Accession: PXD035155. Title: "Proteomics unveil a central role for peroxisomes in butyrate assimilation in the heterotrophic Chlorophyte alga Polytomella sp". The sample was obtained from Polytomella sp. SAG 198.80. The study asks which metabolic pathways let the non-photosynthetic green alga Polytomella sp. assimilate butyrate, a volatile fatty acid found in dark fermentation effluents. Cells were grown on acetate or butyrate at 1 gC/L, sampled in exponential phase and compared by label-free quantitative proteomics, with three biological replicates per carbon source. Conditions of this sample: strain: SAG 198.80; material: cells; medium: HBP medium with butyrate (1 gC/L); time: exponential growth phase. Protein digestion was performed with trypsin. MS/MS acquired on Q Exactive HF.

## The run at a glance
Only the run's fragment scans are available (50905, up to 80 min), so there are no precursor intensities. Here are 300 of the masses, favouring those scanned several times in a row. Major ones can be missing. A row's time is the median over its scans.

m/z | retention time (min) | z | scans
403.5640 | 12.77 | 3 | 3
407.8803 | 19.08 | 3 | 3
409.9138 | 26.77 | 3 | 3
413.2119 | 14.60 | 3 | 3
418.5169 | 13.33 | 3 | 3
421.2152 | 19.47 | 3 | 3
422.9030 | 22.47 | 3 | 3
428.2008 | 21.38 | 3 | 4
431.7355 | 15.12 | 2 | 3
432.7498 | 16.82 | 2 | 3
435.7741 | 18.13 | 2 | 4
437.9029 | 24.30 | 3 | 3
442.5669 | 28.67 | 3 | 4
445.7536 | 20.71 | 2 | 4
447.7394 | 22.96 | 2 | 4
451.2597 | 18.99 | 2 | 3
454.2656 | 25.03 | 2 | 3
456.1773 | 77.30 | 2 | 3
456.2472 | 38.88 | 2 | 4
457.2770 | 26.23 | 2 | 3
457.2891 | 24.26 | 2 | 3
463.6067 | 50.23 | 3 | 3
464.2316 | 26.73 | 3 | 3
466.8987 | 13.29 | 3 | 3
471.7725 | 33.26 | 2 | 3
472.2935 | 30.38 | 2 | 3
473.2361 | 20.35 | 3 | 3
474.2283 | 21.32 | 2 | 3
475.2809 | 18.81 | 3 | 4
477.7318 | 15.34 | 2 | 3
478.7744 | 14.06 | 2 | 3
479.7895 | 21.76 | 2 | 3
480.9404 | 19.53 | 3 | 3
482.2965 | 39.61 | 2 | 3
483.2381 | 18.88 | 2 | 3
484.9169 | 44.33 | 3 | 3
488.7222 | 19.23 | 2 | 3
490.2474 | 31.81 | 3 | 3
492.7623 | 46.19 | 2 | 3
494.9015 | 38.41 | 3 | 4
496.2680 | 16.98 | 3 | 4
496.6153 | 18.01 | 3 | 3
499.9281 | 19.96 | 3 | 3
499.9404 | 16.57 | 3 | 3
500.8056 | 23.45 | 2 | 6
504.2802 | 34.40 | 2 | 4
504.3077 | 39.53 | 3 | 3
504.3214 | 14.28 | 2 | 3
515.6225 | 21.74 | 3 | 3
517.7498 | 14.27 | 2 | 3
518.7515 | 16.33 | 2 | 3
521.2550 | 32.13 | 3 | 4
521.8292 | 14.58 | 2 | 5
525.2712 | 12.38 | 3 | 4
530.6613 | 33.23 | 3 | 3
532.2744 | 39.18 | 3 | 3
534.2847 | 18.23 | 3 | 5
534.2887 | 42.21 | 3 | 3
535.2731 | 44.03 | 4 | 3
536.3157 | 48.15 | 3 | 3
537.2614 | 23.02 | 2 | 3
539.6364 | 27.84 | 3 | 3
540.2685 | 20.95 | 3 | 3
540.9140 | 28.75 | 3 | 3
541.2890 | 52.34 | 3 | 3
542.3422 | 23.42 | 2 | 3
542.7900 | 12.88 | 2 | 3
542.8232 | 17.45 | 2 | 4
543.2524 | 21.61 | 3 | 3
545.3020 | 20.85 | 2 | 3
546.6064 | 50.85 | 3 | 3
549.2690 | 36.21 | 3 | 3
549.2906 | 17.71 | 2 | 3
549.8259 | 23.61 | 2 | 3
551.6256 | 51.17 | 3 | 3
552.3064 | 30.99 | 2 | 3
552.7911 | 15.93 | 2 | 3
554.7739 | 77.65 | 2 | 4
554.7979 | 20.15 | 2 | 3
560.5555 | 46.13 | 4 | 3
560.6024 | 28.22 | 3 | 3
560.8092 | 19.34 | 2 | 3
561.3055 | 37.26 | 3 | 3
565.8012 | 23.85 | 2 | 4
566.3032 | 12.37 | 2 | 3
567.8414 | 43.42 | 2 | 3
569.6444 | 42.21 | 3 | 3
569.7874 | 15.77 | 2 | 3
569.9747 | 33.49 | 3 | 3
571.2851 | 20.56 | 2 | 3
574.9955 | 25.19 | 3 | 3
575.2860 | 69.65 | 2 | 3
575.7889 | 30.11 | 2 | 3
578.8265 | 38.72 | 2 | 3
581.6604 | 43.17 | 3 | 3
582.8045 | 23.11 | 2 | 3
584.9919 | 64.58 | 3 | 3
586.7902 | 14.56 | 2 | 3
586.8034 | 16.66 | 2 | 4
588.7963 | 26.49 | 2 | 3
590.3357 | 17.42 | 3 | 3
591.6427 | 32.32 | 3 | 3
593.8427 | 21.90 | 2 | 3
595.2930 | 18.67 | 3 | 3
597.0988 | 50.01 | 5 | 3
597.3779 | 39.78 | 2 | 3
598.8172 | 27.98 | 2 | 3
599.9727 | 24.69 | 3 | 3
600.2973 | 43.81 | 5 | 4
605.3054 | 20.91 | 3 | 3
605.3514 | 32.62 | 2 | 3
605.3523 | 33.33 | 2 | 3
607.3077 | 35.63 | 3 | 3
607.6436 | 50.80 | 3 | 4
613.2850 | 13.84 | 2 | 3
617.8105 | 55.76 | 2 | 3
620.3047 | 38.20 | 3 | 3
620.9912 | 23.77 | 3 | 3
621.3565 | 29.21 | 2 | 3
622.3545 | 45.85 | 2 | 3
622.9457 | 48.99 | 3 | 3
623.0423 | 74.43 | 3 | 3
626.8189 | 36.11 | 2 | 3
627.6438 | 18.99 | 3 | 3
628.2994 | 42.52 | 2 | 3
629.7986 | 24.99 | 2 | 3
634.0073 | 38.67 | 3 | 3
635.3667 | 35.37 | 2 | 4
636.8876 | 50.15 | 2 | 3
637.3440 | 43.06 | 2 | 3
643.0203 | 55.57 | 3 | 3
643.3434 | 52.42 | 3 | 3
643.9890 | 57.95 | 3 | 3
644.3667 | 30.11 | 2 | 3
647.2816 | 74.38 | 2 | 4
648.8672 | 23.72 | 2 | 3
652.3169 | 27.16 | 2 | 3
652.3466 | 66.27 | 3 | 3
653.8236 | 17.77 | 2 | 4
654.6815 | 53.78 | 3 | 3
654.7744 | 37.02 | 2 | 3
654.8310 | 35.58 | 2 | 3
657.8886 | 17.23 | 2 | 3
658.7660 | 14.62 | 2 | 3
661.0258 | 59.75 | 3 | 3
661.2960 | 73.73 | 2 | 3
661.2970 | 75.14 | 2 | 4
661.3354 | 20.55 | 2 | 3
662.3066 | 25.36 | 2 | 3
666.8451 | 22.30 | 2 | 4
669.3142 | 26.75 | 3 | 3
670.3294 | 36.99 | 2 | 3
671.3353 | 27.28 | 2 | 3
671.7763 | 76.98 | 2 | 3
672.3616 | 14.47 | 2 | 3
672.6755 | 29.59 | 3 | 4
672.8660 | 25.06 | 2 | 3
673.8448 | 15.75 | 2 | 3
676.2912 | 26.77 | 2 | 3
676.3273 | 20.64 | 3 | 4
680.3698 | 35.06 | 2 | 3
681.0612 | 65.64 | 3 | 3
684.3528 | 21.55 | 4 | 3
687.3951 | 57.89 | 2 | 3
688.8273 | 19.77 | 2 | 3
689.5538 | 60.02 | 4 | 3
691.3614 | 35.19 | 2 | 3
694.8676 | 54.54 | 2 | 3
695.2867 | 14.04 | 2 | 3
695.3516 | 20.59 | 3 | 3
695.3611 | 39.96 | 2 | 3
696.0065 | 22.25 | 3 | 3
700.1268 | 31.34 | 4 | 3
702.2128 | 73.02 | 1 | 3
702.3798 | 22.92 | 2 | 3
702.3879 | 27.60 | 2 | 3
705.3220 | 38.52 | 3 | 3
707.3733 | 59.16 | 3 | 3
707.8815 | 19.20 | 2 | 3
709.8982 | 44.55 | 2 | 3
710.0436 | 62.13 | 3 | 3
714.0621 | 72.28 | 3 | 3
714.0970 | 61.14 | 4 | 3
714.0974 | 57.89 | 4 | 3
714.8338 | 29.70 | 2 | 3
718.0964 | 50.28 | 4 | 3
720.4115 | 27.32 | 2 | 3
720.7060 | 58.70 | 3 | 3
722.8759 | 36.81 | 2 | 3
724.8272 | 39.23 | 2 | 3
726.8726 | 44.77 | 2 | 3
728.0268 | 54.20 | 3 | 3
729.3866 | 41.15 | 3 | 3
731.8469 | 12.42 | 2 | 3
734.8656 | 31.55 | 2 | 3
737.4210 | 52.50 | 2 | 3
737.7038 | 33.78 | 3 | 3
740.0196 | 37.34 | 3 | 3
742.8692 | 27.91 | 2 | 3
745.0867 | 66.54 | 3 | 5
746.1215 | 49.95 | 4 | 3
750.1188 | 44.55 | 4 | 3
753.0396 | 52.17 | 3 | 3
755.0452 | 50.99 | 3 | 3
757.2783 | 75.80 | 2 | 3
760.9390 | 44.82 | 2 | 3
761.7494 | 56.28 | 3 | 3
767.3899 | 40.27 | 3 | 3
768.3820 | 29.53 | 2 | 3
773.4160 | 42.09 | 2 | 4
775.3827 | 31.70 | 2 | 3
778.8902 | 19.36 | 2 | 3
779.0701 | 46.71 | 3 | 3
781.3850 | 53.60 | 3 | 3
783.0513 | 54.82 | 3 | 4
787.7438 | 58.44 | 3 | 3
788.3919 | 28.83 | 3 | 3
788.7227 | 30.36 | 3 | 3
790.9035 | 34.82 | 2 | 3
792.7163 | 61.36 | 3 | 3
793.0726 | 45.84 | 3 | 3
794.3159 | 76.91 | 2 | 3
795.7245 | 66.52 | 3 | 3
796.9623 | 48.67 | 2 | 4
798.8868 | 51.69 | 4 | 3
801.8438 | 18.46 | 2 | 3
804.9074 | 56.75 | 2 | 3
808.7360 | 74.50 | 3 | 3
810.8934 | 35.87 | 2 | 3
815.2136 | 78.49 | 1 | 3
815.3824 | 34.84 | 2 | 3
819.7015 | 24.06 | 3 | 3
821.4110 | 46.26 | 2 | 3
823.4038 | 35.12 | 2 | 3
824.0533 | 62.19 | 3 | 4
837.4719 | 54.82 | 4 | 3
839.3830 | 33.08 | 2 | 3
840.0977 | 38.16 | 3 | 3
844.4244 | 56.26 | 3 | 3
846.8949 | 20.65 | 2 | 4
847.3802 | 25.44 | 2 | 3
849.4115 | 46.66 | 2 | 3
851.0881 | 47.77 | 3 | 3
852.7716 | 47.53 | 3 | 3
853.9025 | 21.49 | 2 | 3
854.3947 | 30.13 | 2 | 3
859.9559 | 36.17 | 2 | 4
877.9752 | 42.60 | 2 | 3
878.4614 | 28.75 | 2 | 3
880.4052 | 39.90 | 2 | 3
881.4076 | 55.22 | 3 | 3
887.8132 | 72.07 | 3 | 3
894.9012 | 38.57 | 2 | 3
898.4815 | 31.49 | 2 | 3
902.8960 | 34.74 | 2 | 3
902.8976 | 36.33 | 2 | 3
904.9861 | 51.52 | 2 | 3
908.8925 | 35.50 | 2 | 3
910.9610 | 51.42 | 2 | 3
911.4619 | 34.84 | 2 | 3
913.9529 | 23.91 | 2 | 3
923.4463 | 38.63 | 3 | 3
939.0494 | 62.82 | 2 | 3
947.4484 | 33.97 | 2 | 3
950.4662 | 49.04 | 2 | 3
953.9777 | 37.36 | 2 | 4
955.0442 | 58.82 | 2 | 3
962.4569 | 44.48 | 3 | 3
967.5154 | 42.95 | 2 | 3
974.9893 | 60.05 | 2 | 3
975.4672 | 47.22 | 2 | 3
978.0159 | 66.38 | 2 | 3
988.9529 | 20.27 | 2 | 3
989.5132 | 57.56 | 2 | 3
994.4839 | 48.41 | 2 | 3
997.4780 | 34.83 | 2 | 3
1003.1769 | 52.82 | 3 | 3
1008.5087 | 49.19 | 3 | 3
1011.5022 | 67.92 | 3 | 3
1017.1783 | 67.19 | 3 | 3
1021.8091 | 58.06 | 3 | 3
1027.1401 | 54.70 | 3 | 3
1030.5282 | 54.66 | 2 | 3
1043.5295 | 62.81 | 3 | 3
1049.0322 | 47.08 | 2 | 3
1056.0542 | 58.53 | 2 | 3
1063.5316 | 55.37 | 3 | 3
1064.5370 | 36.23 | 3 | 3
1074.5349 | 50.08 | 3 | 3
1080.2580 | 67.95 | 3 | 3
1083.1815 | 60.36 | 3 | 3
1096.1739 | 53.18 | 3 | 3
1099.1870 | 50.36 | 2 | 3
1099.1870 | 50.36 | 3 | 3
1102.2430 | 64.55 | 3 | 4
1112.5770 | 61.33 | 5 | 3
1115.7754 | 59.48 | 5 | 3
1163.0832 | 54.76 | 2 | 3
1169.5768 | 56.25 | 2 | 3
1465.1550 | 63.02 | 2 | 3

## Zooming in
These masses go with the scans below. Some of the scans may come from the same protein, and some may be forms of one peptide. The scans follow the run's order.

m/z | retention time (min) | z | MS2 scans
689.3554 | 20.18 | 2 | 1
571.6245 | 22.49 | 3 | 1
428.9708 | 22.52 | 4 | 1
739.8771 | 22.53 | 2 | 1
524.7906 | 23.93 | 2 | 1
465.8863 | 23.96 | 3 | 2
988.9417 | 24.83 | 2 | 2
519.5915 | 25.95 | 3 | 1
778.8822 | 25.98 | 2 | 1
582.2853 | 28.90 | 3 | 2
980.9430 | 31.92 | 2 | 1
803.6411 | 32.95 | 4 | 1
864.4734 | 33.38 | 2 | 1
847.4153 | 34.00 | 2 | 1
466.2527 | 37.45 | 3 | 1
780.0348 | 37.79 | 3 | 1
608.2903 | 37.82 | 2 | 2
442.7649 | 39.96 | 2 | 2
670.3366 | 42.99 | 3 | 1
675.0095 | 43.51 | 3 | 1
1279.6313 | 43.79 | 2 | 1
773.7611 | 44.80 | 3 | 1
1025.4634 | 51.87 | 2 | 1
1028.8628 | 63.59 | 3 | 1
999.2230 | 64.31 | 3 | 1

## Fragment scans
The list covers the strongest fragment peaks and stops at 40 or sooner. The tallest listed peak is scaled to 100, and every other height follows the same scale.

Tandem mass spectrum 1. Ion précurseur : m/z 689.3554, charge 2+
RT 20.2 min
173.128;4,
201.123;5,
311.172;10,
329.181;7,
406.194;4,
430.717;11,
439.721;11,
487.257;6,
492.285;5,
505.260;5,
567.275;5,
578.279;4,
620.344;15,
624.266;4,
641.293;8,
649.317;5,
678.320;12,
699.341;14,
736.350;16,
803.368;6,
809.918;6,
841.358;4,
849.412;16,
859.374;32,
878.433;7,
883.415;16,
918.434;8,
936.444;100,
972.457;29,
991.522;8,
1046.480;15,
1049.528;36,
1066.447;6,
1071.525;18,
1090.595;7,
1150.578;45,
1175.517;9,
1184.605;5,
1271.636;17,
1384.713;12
Best hit: GAVTISNDGATIMK (prob. 0.90)
Identified fragments: y9 936.444 | y11 1150.578 | y10 1049.528 | y8 849.412 | y6 620.344 | b4-H2O 311.172 | y9-H2O 918.434 | b4 329.181 | y4 492.285 | internal VT 201.123 | y11-NH3²⁺ 567.275 | internal VT-CO 173.128

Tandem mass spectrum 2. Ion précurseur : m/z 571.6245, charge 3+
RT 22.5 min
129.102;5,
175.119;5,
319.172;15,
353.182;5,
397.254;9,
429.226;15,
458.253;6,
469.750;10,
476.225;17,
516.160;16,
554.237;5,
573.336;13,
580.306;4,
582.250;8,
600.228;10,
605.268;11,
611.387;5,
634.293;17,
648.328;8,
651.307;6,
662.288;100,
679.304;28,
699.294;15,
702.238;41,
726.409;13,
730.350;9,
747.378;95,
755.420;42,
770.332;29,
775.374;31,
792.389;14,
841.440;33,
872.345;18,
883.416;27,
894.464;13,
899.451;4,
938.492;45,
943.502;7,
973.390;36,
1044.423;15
Best hit: RFGDEGLPDDTIHIK (prob. 0.99)
Identified fragments: b6 662.288 | a7 747.378 | y8 938.492 | y7 841.440 | b7 775.374 | internal PDDTIH 679.304 | b4 476.225 | a6 634.293 | y6 726.409 | b5 605.268 | y8²⁺ 469.750 | y3 397.254 | y1-H2O 129.102 | y5 611.387

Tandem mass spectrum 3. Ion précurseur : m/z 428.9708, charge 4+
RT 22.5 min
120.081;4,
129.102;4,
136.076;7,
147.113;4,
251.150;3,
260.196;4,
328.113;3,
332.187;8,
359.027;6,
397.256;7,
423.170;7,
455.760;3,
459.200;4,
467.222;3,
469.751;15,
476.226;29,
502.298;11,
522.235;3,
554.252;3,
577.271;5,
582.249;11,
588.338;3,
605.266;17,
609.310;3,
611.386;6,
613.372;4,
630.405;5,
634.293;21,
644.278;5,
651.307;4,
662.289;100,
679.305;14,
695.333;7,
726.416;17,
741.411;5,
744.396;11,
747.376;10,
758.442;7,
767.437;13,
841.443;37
Same neutral mass as scan 2, in a different charge state and at about the same time. Recurring here: scan 2's b4, b5, b6, y3, y5, y6, y7 and y8²⁺.
Best hit: RFGDEGLPDDTIHIK (prob. 0.99)
Identified fragments: b6 662.289 | y7 841.443 | b4 476.226 | a6 634.293 | b5 605.266 | y6 726.416 | y8²⁺ 469.751 | internal PDDTIH 679.305 | y3 397.256 | y5 611.386 | a5 577.271 | b6-H2O 644.278 | y1-H2O 129.102 | y1 147.113 | imm. F 120.081 | b4-NH3 459.200 | y2 260.196 | internal IH 251.150 | internal DTIH 467.222 | internal PDD 328.113

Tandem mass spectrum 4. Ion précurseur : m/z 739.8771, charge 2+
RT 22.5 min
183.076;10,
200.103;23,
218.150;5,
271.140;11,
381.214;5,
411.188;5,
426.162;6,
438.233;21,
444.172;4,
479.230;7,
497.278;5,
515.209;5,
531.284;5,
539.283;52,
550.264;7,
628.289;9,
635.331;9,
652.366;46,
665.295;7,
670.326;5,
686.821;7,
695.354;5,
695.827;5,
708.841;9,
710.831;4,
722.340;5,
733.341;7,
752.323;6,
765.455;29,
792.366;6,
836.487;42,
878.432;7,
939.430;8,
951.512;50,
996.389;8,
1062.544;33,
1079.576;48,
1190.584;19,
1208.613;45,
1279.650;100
Best hit: AQAEQDALLTGYAK (prob. 0.99)
Identified fragments: y12 1279.650 | y5 539.283 | y9 951.512 | y10 1079.576 | y6 652.366 | y11 1208.613 | y8 836.487 | y10-NH3 1062.544 | y7 765.455 | b2 200.103 | y4 438.233 | b3 271.140 | b2-NH3 183.076 | y2 218.150 | y10-H2O²⁺ 531.284 | y3 381.214 | y13-H2O²⁺ 695.354 | internal AEQD 444.172

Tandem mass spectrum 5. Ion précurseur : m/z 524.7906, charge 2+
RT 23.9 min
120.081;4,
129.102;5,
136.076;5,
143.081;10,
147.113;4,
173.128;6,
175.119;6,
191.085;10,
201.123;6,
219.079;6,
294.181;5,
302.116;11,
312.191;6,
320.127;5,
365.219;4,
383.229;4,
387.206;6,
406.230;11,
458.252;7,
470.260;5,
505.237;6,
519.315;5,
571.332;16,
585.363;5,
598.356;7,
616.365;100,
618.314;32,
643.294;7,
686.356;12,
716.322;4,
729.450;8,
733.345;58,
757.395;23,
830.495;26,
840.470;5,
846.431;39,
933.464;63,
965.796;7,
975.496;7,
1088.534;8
Best hit: SMTLPLTASK (prob. 0.99)
Identified fragments: y6 616.365 | y8 830.495 | y4 406.230 | b3-H2O 302.116 | a2 191.085 | y7 729.450 | y6-H2O 598.356 | b2 219.079 | internal TLP 312.191 | b3 320.127 | y5 519.315 | internal TLP-H2O 294.181 | internal PLTAS 470.260 | y1-H2O 129.102 | internal PLTA 383.229 | y1 147.113

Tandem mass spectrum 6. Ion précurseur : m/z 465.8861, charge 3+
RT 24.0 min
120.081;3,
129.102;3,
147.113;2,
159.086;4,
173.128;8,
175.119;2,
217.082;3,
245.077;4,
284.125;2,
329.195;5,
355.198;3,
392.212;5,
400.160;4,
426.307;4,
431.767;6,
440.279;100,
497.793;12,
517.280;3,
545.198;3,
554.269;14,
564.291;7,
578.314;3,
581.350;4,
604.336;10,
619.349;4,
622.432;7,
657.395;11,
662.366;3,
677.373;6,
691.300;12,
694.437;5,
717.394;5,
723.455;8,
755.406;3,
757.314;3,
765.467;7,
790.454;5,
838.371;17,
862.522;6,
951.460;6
Best hit: TVDEIFHDYEK (prob. 0.90)
Identified fragments: y6 838.371 | y5 691.300 | a2 173.128 | y7 951.460 | y1-H2O 129.102 | imm. F 120.081 | y1 147.113

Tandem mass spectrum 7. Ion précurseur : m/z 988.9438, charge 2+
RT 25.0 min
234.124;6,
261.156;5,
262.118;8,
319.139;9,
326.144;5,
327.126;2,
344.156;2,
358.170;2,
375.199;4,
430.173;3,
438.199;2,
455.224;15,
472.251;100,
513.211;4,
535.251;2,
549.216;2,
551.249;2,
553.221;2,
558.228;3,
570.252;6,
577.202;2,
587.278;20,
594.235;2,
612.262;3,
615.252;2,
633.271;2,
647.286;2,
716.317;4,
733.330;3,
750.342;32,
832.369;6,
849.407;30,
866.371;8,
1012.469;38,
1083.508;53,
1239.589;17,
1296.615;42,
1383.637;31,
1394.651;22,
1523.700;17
Best hit: NFGAGM[Oxidation]SGGVAYVYDPNNK (prob. 0.99)
Identified fragments: y4 472.251 | y9 1083.508 | y12 1296.615 | y8 1012.469 | y6 750.342 | y13 1383.637 | y7 849.407 | y5 587.278 | y15-CH4SO 1523.700 | y11 1239.589 | y4-NH3 455.224 | b3 319.139 | b2 262.118 | a2 234.124 | y5-NH3 570.252 | y2 261.156 | internal PNN 326.144 | y3 375.199 | b5-NH3 430.173 | internal DPN 327.126 | b6-NH3 577.202 | b6 594.235 | y3-NH3 358.170

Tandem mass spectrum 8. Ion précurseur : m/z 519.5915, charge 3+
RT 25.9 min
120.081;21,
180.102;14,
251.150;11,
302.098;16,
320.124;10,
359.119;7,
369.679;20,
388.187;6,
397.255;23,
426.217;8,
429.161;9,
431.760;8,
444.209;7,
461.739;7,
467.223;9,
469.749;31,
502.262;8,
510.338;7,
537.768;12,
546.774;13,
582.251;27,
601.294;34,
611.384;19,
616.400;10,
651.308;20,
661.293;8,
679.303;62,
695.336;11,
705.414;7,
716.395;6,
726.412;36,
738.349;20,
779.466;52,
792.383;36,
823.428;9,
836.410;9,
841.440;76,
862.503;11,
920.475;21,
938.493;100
Against scan 2, the neutral mass is about 156.10 Da lighter. The peaks in common include that scan's y3, y5, y6, y7, y8 and y8²⁺. Shifted by that mass: that scan's b4 to 320.124 (b3 here).
Best hit: FGDEGLPDDTIHIK (prob. 0.99)
Identified fragments: y8 938.493 | y7 841.440 | internal PDDTIH 679.303 | y6 726.412 | y8²⁺ 469.749 | y3 397.255 | y8-H2O 920.475 | imm. F 120.081 | y5 611.384 | internal GDE 302.098 | internal IH 251.150 | b3 320.124 | internal DTIH 467.223 | y7-H2O 823.428 | internal PDDT 429.161 | internal GDEG 359.119 | y4 510.338

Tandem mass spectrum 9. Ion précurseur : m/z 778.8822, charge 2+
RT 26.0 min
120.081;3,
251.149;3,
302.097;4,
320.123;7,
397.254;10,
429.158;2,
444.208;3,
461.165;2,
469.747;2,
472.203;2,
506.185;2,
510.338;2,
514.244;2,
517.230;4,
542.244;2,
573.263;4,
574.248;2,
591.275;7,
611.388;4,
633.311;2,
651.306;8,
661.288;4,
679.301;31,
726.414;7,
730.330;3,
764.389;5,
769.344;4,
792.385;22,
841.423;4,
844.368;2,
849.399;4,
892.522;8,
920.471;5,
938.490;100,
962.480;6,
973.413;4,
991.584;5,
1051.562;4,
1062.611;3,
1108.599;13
Same neutral mass as scan 8, at another charge and at about the same time. Recurring here: scan 8's b3, y3, y4, y5, y6, y8 and y8²⁺.
Best hit: FGDEGLPDDTIHIK (prob. 0.99)
Identified fragments: y8 938.490 | internal PDDTIH 679.301 | y10 1108.599 | y3 397.254 | b3 320.123 | y6 726.414 | y8-H2O 920.471 | y9 1051.562 | internal GDE 302.097 | y5 611.388 | internal IH 251.149 | imm. F 120.081 | internal PDDTI 542.244 | b5 506.185 | y4 510.338 | y8²⁺ 469.747 | internal PDDT 429.158

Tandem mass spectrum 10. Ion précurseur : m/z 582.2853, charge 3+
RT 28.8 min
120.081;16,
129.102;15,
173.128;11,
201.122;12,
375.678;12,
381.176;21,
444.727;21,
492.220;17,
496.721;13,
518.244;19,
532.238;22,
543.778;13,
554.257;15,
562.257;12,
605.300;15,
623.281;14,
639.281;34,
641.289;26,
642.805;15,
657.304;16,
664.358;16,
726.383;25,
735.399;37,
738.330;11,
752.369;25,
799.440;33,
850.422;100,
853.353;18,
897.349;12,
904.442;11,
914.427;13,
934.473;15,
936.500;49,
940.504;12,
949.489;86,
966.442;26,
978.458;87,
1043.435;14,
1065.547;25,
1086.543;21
Best hit: QNSIESHVDAFEQLK (prob. 0.90)
Identified fragments: y7 850.422 | y8 949.489 | y6 735.399 | b6-H2O 641.289 | b10-H2O²⁺ 532.238 | y9 1086.543 | y5 664.358 | imm. F 120.081 | y11-H2O²⁺ 642.805 | b5-H2O 554.257 | y1-H2O 129.102 | b9-H2O²⁺ 496.721 | y9²⁺ 543.778

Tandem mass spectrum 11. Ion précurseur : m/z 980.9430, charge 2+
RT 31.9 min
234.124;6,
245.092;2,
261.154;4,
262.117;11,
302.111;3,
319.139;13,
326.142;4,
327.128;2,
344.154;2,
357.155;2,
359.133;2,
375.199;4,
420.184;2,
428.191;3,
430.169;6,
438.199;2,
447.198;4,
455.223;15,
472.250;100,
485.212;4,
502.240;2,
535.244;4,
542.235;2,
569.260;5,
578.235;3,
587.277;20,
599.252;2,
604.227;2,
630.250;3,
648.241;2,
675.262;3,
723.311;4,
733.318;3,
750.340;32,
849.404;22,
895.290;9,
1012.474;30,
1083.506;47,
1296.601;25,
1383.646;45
Against scan 7, this peptide measures about 16.00 Da lighter. The peaks in common include that scan's y4, y5, y6, y7, y8, y9, y12 and y13. Moved by the same mass: scan 7's b6 to 578.235.
Best hit: NFGAGMSGGVAYVYDPNNK (prob. 0.99)
Identified fragments: y4 472.250 | y9 1083.506 | y13 1383.646 | y6 750.340 | y8 1012.474 | y12 1296.601 | y7 849.404 | y5 587.277 | y4-NH3 455.223 | b3 319.139 | b2 262.117 | b5-NH3 430.169 | a2 234.124 | y5-H2O 569.260 | internal PNN 326.142 | b5 447.198 | y2 261.154 | y3 375.199 | b6 578.235 | y6-NH3 733.318 | b3-NH3 302.111 | internal DPN 327.128 | b7-NH3 648.241 | b2-NH3 245.092

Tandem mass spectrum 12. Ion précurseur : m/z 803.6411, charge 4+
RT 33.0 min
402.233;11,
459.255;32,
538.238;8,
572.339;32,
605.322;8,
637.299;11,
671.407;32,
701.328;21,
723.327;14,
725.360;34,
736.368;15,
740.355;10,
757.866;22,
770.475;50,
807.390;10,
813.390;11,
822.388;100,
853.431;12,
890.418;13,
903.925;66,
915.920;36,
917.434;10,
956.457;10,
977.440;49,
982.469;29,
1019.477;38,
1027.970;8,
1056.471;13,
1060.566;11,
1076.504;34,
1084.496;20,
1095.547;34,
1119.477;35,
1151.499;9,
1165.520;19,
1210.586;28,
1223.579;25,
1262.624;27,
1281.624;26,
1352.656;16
Best hit: NSGAHAVVEGVGDHALEYM[Oxidation]TGGC[Carbamidomethyl]IVVLGPTGK (prob. 0.90)
Identified fragments: b17²⁺ 822.388 | b18²⁺ 903.925 | y8 770.475 | b19²⁺ 977.440 | y7 671.407 | y6 572.339 | y5 459.255 | b16²⁺ 757.866 | b15²⁺ 701.328 | b8 736.368 | b21²⁺ 1056.471 | y4 402.233 | b7 637.299 | b17-H2O²⁺ 813.390 | b6 538.238 | b20²⁺ 1027.970

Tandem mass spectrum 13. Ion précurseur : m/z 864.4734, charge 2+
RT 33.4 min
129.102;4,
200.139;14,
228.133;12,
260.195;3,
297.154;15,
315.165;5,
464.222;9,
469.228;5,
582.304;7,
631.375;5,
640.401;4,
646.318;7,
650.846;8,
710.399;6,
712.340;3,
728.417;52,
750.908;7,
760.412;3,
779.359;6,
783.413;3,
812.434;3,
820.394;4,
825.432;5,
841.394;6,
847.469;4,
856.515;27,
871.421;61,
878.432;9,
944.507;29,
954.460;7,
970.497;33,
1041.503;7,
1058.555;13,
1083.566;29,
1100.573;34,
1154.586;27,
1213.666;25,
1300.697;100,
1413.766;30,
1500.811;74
Best hit: NISISLEDKPLEEIK (prob. 0.99)
Identified fragments: y11 1300.697 | y13 1500.811 | y6 728.417 | y9 1100.573 | y12 1413.766 | y9-NH3 1083.566 | y7 856.515 | y10 1213.666 | b3-H2O 297.154 | a2 200.139 | b2 228.133 | y11²⁺ 650.846 | y13²⁺ 750.908 | y6-H2O 710.399 | internal PLEE 469.228 | b3 315.165 | y1-H2O 129.102 | y2 260.195

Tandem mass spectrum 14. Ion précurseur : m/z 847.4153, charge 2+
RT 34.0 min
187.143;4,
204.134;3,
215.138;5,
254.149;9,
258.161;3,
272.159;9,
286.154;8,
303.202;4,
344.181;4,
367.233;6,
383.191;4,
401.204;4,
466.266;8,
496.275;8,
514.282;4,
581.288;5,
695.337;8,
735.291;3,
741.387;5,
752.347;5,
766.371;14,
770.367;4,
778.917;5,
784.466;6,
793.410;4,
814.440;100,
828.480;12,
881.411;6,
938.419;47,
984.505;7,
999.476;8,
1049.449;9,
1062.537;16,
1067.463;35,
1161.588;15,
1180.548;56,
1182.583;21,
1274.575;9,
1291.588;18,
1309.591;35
Best hit: GITIELEGDANDYVGK (prob. 0.99)
Identified fragments: y11 1180.548 | y9 938.419 | y12 1309.591 | y10 1067.463 | y12-H2O 1291.588 | y7 766.371 | b3 272.159 | y10-H2O 1049.449 | b3-H2O 254.149 | b5-H2O 496.275 | y4 466.266 | y6 695.337 | b4-H2O 367.233 | y5 581.288 | internal IT 215.138 | y3 303.202 | internal TIE 344.181 | internal IT-CO 187.143 | b5 514.282 | y2 204.134

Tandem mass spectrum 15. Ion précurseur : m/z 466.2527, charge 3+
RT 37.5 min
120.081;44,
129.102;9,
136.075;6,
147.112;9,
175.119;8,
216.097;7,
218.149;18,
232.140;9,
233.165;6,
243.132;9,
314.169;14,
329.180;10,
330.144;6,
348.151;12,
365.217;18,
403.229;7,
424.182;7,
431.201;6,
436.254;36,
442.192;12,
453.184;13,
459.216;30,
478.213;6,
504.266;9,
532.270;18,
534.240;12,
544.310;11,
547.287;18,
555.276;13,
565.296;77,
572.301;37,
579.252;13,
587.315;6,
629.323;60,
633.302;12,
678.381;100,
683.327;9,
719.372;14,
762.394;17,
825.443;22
Best hit: DKSQLFIEAFAK (prob. 0.99)
Identified fragments: y6 678.381 | y5 565.296 | imm. F 120.081 | b5 572.301 | y4 436.254 | b4 459.216 | y7 825.443 | y5-H2O 547.287 | y2 218.149 | y3 365.217 | b6 719.372 | internal IEA 314.169 | b5-NH3 555.276 | b4-NH3 442.192 | a5 544.310 | internal SQL 329.180 | y1 147.112 | y1-H2O 129.102 | internal IE 243.132 | internal SQ 216.097

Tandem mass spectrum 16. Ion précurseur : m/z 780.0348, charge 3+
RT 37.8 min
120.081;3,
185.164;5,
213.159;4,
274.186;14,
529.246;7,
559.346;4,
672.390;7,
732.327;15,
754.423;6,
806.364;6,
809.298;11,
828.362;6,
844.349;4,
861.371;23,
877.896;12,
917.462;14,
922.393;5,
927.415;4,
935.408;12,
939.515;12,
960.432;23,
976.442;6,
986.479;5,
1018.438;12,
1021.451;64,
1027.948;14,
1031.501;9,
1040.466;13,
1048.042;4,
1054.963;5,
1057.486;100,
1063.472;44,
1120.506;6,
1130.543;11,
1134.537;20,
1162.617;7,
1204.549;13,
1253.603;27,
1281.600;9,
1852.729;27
Best hit: VLANADVSNDLFPVENNDDVR with a sodium ion in place of a proton (+21.982 Da); the site is not settled (prob. 0.90)
Identified fragments: y9 1057.486 | b10 1021.451 | y19²⁺ 1063.472 | a12 1253.603 | y7 861.371 | y8 960.432 | b11 1134.537 | y6 732.327 | y18²⁺ 1027.948 | y2 274.186 | y10 1204.549 | y9-NH3 1040.466 | y15²⁺ 877.896 | y16²⁺ 935.408 | b12 1281.600 | y9²⁺ 529.246 | y14²⁺ 828.362 | a2 185.164 | y19-NH3²⁺ 1054.963 | b2 213.159 | imm. F 120.081

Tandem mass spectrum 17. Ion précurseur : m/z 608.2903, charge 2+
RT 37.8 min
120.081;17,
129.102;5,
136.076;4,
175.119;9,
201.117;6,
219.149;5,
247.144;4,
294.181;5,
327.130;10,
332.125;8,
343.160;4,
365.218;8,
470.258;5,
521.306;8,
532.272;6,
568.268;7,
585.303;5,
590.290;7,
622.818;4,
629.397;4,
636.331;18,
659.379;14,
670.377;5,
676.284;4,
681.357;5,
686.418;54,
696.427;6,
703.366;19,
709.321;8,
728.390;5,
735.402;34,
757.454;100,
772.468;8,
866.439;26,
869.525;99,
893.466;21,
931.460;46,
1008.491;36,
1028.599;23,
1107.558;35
Best hit: DSFMVDGVAFK (prob. 0.99)
Identified fragments: y7 735.402 | y8 866.439 | y6 636.331 | imm. F 120.081 | y5 521.306 | y3 365.218 | b3-H2O 332.125 | y2 294.181 | y1-H2O 129.102

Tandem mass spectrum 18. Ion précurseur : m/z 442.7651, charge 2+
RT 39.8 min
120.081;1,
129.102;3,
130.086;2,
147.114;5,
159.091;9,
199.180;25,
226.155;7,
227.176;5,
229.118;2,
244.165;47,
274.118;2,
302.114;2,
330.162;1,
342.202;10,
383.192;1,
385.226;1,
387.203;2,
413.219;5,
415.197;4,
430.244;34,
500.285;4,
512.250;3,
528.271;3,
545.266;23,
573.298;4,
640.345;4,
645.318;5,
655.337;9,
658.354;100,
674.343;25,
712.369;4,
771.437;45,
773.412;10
Best hit: LLLDWPK (prob. 0.99)
Identified fragments: y5 658.354 | y2 244.165 | y6 771.437 | y3 430.244 | a2 199.180 | y4 545.266 | internal LLD 342.202 | imm. W 159.091 | y2-H2O 226.155 | b2 227.176 | y3-NH3 413.219 | y1 147.114 | y5-H2O 640.345 | internal LDW 415.197 | internal LDWP 512.250 | y1-H2O 129.102 | internal DW-CO 274.118 | internal LD 229.118 | internal DW 302.114 | y1-NH3 130.086

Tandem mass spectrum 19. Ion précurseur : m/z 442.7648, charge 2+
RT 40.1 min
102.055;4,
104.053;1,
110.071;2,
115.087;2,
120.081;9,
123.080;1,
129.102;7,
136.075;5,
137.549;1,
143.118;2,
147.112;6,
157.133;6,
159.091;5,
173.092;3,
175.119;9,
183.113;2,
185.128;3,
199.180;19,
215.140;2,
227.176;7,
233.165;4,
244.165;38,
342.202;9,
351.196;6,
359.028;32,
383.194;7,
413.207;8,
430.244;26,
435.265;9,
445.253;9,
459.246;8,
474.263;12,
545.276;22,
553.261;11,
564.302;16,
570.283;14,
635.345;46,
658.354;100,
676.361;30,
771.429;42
Same precursor as scan 18 and at about the same time. Recurring here: that scan's b2, y1, y2, y3 and y5.
Best hit: LLLDWPK (prob. 0.99)
Identified fragments: y5 658.354 | y2 244.165 | y3 430.244 | a2 199.180 | internal LLD 342.202 | y1-H2O 129.102 | b2 227.176 | y1 147.112 | imm. W 159.091

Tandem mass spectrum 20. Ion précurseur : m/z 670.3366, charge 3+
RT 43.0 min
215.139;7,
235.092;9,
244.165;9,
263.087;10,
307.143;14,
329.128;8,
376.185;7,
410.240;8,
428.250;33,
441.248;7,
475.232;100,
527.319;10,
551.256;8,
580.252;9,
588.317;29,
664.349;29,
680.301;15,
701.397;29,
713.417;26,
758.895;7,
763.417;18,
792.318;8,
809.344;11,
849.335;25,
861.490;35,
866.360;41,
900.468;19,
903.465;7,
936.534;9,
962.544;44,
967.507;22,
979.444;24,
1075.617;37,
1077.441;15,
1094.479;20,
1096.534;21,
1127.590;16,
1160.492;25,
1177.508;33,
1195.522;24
Best hit: QDHGLEEGLDTLLIPAC[Carbamidomethyl]K (prob. 0.99)
Identified fragments: y4 475.232 | b8 866.360 | b11-H2O 1177.508 | y5 588.317 | y6 701.397 | b8-NH3 849.335 | b11 1195.522 | b9 979.444 | b10 1094.479 | b10-NH3 1077.441 | b6 680.301 | y2 307.143 | b7 809.344 | internal PAC[Carbamidomethyl] 329.128 | b7-NH3 792.318 | b5 551.256 | internal TL 215.139 | b14-H2O²⁺ 758.895

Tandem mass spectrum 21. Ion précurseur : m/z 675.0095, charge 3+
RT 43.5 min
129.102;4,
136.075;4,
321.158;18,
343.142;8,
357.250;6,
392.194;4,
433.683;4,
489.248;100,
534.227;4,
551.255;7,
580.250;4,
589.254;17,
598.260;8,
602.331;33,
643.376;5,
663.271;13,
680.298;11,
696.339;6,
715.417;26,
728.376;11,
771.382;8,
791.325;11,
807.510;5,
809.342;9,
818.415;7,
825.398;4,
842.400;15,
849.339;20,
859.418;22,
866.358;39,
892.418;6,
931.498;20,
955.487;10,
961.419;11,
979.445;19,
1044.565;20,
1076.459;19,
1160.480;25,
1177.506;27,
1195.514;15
Against scan 20, the neutral mass is about 14.02 Da heavier. Shared peaks include that scan's b5, b6, b7, b8, b9 and b11. Moved by the same mass: scan 20's y2 to 321.158, y4 to 489.248, y5 to 602.331, y6 to 715.417.
Best hit: QDHGLEEGLDTLLIPAC[Propionamide]K (prob. 0.75)
Identified fragments: y4 489.248 | b8 866.358 | y5 602.331 | b11-H2O 1177.506 | y6 715.417 | y9 1044.565 | b8-NH3 849.339 | b10-H2O 1076.459 | b9 979.445 | y2 321.158 | b11-H2O²⁺ 589.254 | b11 1195.514 | b6-NH3 663.271 | y13-NH3²⁺ 728.376 | b7-H2O 791.325 | b6 680.298 | b7 809.342 | internal PAC[Propionamide] 343.142 | b11²⁺ 598.260 | b5 551.255 | y3 392.194 | b8²⁺ 433.683 | y1-H2O 129.102 | b5-NH3 534.227

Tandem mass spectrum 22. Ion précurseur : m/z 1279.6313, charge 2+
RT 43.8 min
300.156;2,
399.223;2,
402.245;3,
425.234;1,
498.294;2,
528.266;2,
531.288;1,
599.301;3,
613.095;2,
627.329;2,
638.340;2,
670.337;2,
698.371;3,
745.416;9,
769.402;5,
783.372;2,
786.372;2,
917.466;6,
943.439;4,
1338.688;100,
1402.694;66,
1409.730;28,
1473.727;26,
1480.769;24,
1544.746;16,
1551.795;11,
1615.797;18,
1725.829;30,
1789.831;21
Best hit: unknown

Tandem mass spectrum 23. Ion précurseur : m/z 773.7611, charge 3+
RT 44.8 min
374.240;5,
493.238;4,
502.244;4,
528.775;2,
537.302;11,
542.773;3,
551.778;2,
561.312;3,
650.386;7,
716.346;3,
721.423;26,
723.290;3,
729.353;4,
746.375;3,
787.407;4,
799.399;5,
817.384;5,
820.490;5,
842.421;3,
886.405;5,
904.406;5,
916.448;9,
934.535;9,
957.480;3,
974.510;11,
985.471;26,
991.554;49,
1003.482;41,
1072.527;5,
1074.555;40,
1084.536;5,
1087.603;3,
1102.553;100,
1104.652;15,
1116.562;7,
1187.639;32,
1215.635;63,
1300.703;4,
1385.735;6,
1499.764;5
Best hit: VSAFRPEESVIIGNVALYGAVK (prob. 0.99)
Identified fragments: b10 1102.553 | b11 1215.635 | y10 991.554 | b9 1003.482 | a10 1074.555 | a11 1187.639 | b9-H2O 985.471 | y7 721.423 | y5 537.302 | y9 934.535 | b8 916.448 | y6 650.386 | b13 1385.735 | b10-H2O 1084.536 | y8 820.490 | y4 374.240 | b9-H2O²⁺ 493.238 | b9²⁺ 502.244 | b7 787.407 | b10-H2O²⁺ 542.773 | y11-NH3 1087.603 | b5 561.312 | b10²⁺ 551.778

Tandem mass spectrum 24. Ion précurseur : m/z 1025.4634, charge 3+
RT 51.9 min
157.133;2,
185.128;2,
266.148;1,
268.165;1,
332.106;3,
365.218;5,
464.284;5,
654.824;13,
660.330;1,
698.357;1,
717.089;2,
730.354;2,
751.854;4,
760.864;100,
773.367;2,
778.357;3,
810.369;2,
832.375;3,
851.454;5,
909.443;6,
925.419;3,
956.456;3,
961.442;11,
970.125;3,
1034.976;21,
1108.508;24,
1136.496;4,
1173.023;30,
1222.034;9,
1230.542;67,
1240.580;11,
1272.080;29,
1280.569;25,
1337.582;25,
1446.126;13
Best hit: ALTDDVDEFFSQADPDRENLC[Carbamidomethyl]LYGQR (prob. 0.90)
Identified fragments: y12²⁺ 760.864 | y20²⁺ 1230.542 | y19²⁺ 1173.023 | y22²⁺ 1337.582 | y18²⁺ 1108.508 | y17²⁺ 1034.976 | y10²⁺ 654.824 | y16²⁺ 961.442 | y20-NH3²⁺ 1222.034 | y12-H2O²⁺ 751.854 | internal TDD 332.106 | a2 157.133 | b2 185.128 | b3-H2O 268.165

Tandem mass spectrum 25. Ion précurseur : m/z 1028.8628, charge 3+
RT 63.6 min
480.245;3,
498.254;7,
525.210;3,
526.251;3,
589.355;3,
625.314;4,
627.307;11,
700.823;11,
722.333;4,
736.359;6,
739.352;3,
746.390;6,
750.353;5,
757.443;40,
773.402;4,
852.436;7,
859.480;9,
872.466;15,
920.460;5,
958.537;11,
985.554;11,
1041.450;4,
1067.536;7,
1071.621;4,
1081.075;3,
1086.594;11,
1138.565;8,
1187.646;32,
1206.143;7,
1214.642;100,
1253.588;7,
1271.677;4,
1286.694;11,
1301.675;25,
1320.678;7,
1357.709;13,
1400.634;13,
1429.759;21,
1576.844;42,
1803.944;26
Best hit: LVSSEKEFFADM[Oxidation]VVEAVTTLDPATLDLK (prob. 0.90)
Identified fragments: y7 757.443 | y11 1187.646 | y8 872.466 | b12 1400.634 | b11²⁺ 627.307 | y9 985.554 | b12²⁺ 700.823 | y10 1086.594 | b10 1138.565 | b9 1067.536 | b11 1253.588 | b5-H2O 498.254 | b8 920.460 | b13²⁺ 750.353 | b7 773.402 | y5 589.355
Likely also present: LGC[Carbamidomethyl]NPIPGIEEVNIFKDDIVINFVNPR/3 at m/z 1028.20, with y6 746.390 | y7 859.480 | y8 958.537 | y9 1071.621 | y11 1301.675 | y13 1576.844

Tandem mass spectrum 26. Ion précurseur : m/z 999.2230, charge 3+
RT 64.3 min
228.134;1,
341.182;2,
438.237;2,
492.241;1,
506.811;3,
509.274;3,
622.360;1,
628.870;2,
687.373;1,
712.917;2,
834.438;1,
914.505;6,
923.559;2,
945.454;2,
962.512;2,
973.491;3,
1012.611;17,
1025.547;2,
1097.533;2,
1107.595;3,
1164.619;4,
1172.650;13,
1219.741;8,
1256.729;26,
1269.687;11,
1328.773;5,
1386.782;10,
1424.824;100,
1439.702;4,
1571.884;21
Best hit: [Acetyl]-AINPALVTTGTTELFPAPFPGESILLKR (prob. 0.90)
Identified fragments: y13 1424.824 | y11 1256.729 | y14 1571.884 | y9 1012.611 | b12-H2O 1164.619 | y9²⁺ 506.811 | b5 509.274 | y11²⁺ 628.870 | y13²⁺ 712.917 | b10-H2O 962.512 | b4 438.237 | b3 341.182 | internal IN 228.134 | b5-NH3 492.241 | b6 622.360

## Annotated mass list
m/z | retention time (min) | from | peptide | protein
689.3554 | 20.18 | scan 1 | GAVTISNDGATIMK | T-complex protein 1 subunit eta (A0A7S0UPR3)
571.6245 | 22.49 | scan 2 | RFGDEGLPDDTIHIK | Glutamine amidotransferase type-2 domain-containing protein (A0A7S0VRE8)
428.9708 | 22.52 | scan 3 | RFGDEGLPDDTIHIK | Glutamine amidotransferase type-2 domain-containing protein (A0A7S0VRE8)
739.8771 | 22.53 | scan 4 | AQAEQDALLTGYAK | Glutamine amidotransferase type-2 domain-containing protein (A0A7S0VRE8)
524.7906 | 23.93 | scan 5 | SMTLPLTASK | Glutamine amidotransferase type-2 domain-containing protein (A0A7S0VRE8)
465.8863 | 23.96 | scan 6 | TVDEIFHDYEK | Alfin N-terminal domain-containing protein (A0A7S0YAB0)
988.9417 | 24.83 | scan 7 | NFGAGM[Oxidation]SGGVAYVYDPNNK | Glutamine amidotransferase type-2 domain-containing protein (A0A7S0VRE8)
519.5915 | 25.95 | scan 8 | FGDEGLPDDTIHIK | Glutamine amidotransferase type-2 domain-containing protein (A0A7S0VRE8)
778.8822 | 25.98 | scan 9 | FGDEGLPDDTIHIK | Glutamine amidotransferase type-2 domain-containing protein (A0A7S0VRE8)
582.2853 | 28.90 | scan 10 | QNSIESHVDAFEQLK | Glutamine amidotransferase type-2 domain-containing protein (A0A7S0VRE8)
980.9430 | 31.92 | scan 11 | NFGAGMSGGVAYVYDPNNK | Glutamine amidotransferase type-2 domain-containing protein (A0A7S0VRE8)
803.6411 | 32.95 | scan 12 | NSGAHAVVEGVGDHALEYM[Oxidation]TGGC[Carbamidomethyl]IVVLGPTGK | Glutamine amidotransferase type-2 domain-containing protein (A0A7S0VRE8)
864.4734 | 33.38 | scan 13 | NISISLEDKPLEEIK | T-complex protein 1 subunit eta (A0A7S0UPR3)
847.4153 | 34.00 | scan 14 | GITIELEGDANDYVGK | Glutamine amidotransferase type-2 domain-containing protein (A0A7S0VRE8)
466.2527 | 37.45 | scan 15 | DKSQLFIEAFAK | T-complex protein 1 subunit eta (A0A7S0UPR3)
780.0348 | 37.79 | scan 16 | VLANADVSNDLFPVENNDDVR with a sodium ion in place of a proton (+21.982 Da) (unlocalised) | Glutamine amidotransferase type-2 domain-containing protein (A0A7S0VRE8)
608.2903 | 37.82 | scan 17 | DSFMVDGVAFK | T-complex protein 1 subunit eta (A0A7S0UPR3)
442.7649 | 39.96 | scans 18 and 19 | LLLDWPK | Glutamine amidotransferase type-2 domain-containing protein (A0A7S0VRE8)
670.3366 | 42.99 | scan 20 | QDHGLEEGLDTLLIPAC[Carbamidomethyl]K | Glutamine amidotransferase type-2 domain-containing protein (A0A7S0VRE8)
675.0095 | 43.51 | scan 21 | QDHGLEEGLDTLLIPAC[Propionamide]K (uncertain) | Glutamine amidotransferase type-2 domain-containing protein (A0A7S0VRE8), if the peptide is right
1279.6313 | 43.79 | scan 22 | no label | -
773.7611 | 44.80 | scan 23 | VSAFRPEESVIIGNVALYGAVK | Glutamine amidotransferase type-2 domain-containing protein (A0A7S0VRE8)
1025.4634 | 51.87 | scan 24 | ALTDDVDEFFSQADPDRENLC[Carbamidomethyl]LYGQR | Alfin N-terminal domain-containing protein (A0A7S0YAB0)
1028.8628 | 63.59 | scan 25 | LVSSEKEFFADM[Oxidation]VVEAVTTLDPATLDLK | T-complex protein 1 subunit eta (A0A7S0UPR3)
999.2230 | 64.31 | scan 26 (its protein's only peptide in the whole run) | [Acetyl]-AINPALVTTGTTELFPAPFPGESILLKR | GRAM domain-containing protein (A0A7S0YDN0) (rests on one peptide)

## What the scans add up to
- Scans 1, 13, 15, 17 and 25: 5 peptides of T-complex protein 1 subunit eta (PPAR00522_LOCUS4952, A0A7S0UPR3, Polytomella parva). These scans cover residues 59-72, 143-157, 172-199, 213-223 and 435-446 of its 567 residues.
- Scans 2, 3, 4, 5, 7, 8, 9, 10, 11, 12, 14, 16, 18, 19, 20 and 23: 12 peptides of Glutamine amidotransferase type-2 domain-containing protein (PPAR00522_LOCUS19650, A0A7S0VRE8, Polytomella parva). These scans cover residues 1345-1362, 1400-1414, 1430-1445, 1459-1480, 1497-1547, 1550-1570, 1591-1597, 1623-1636, 1638-1652 and 1667-1676 of its 1701 residues. Scan 21 may belong here too.
- Scans 6 and 24: 2 peptides of Alfin N-terminal domain-containing protein (PPAR00522_LOCUS1895, A0A7S0YAB0, Polytomella parva). These scans cover residues 6-16 and 24-49 of its 237 residues.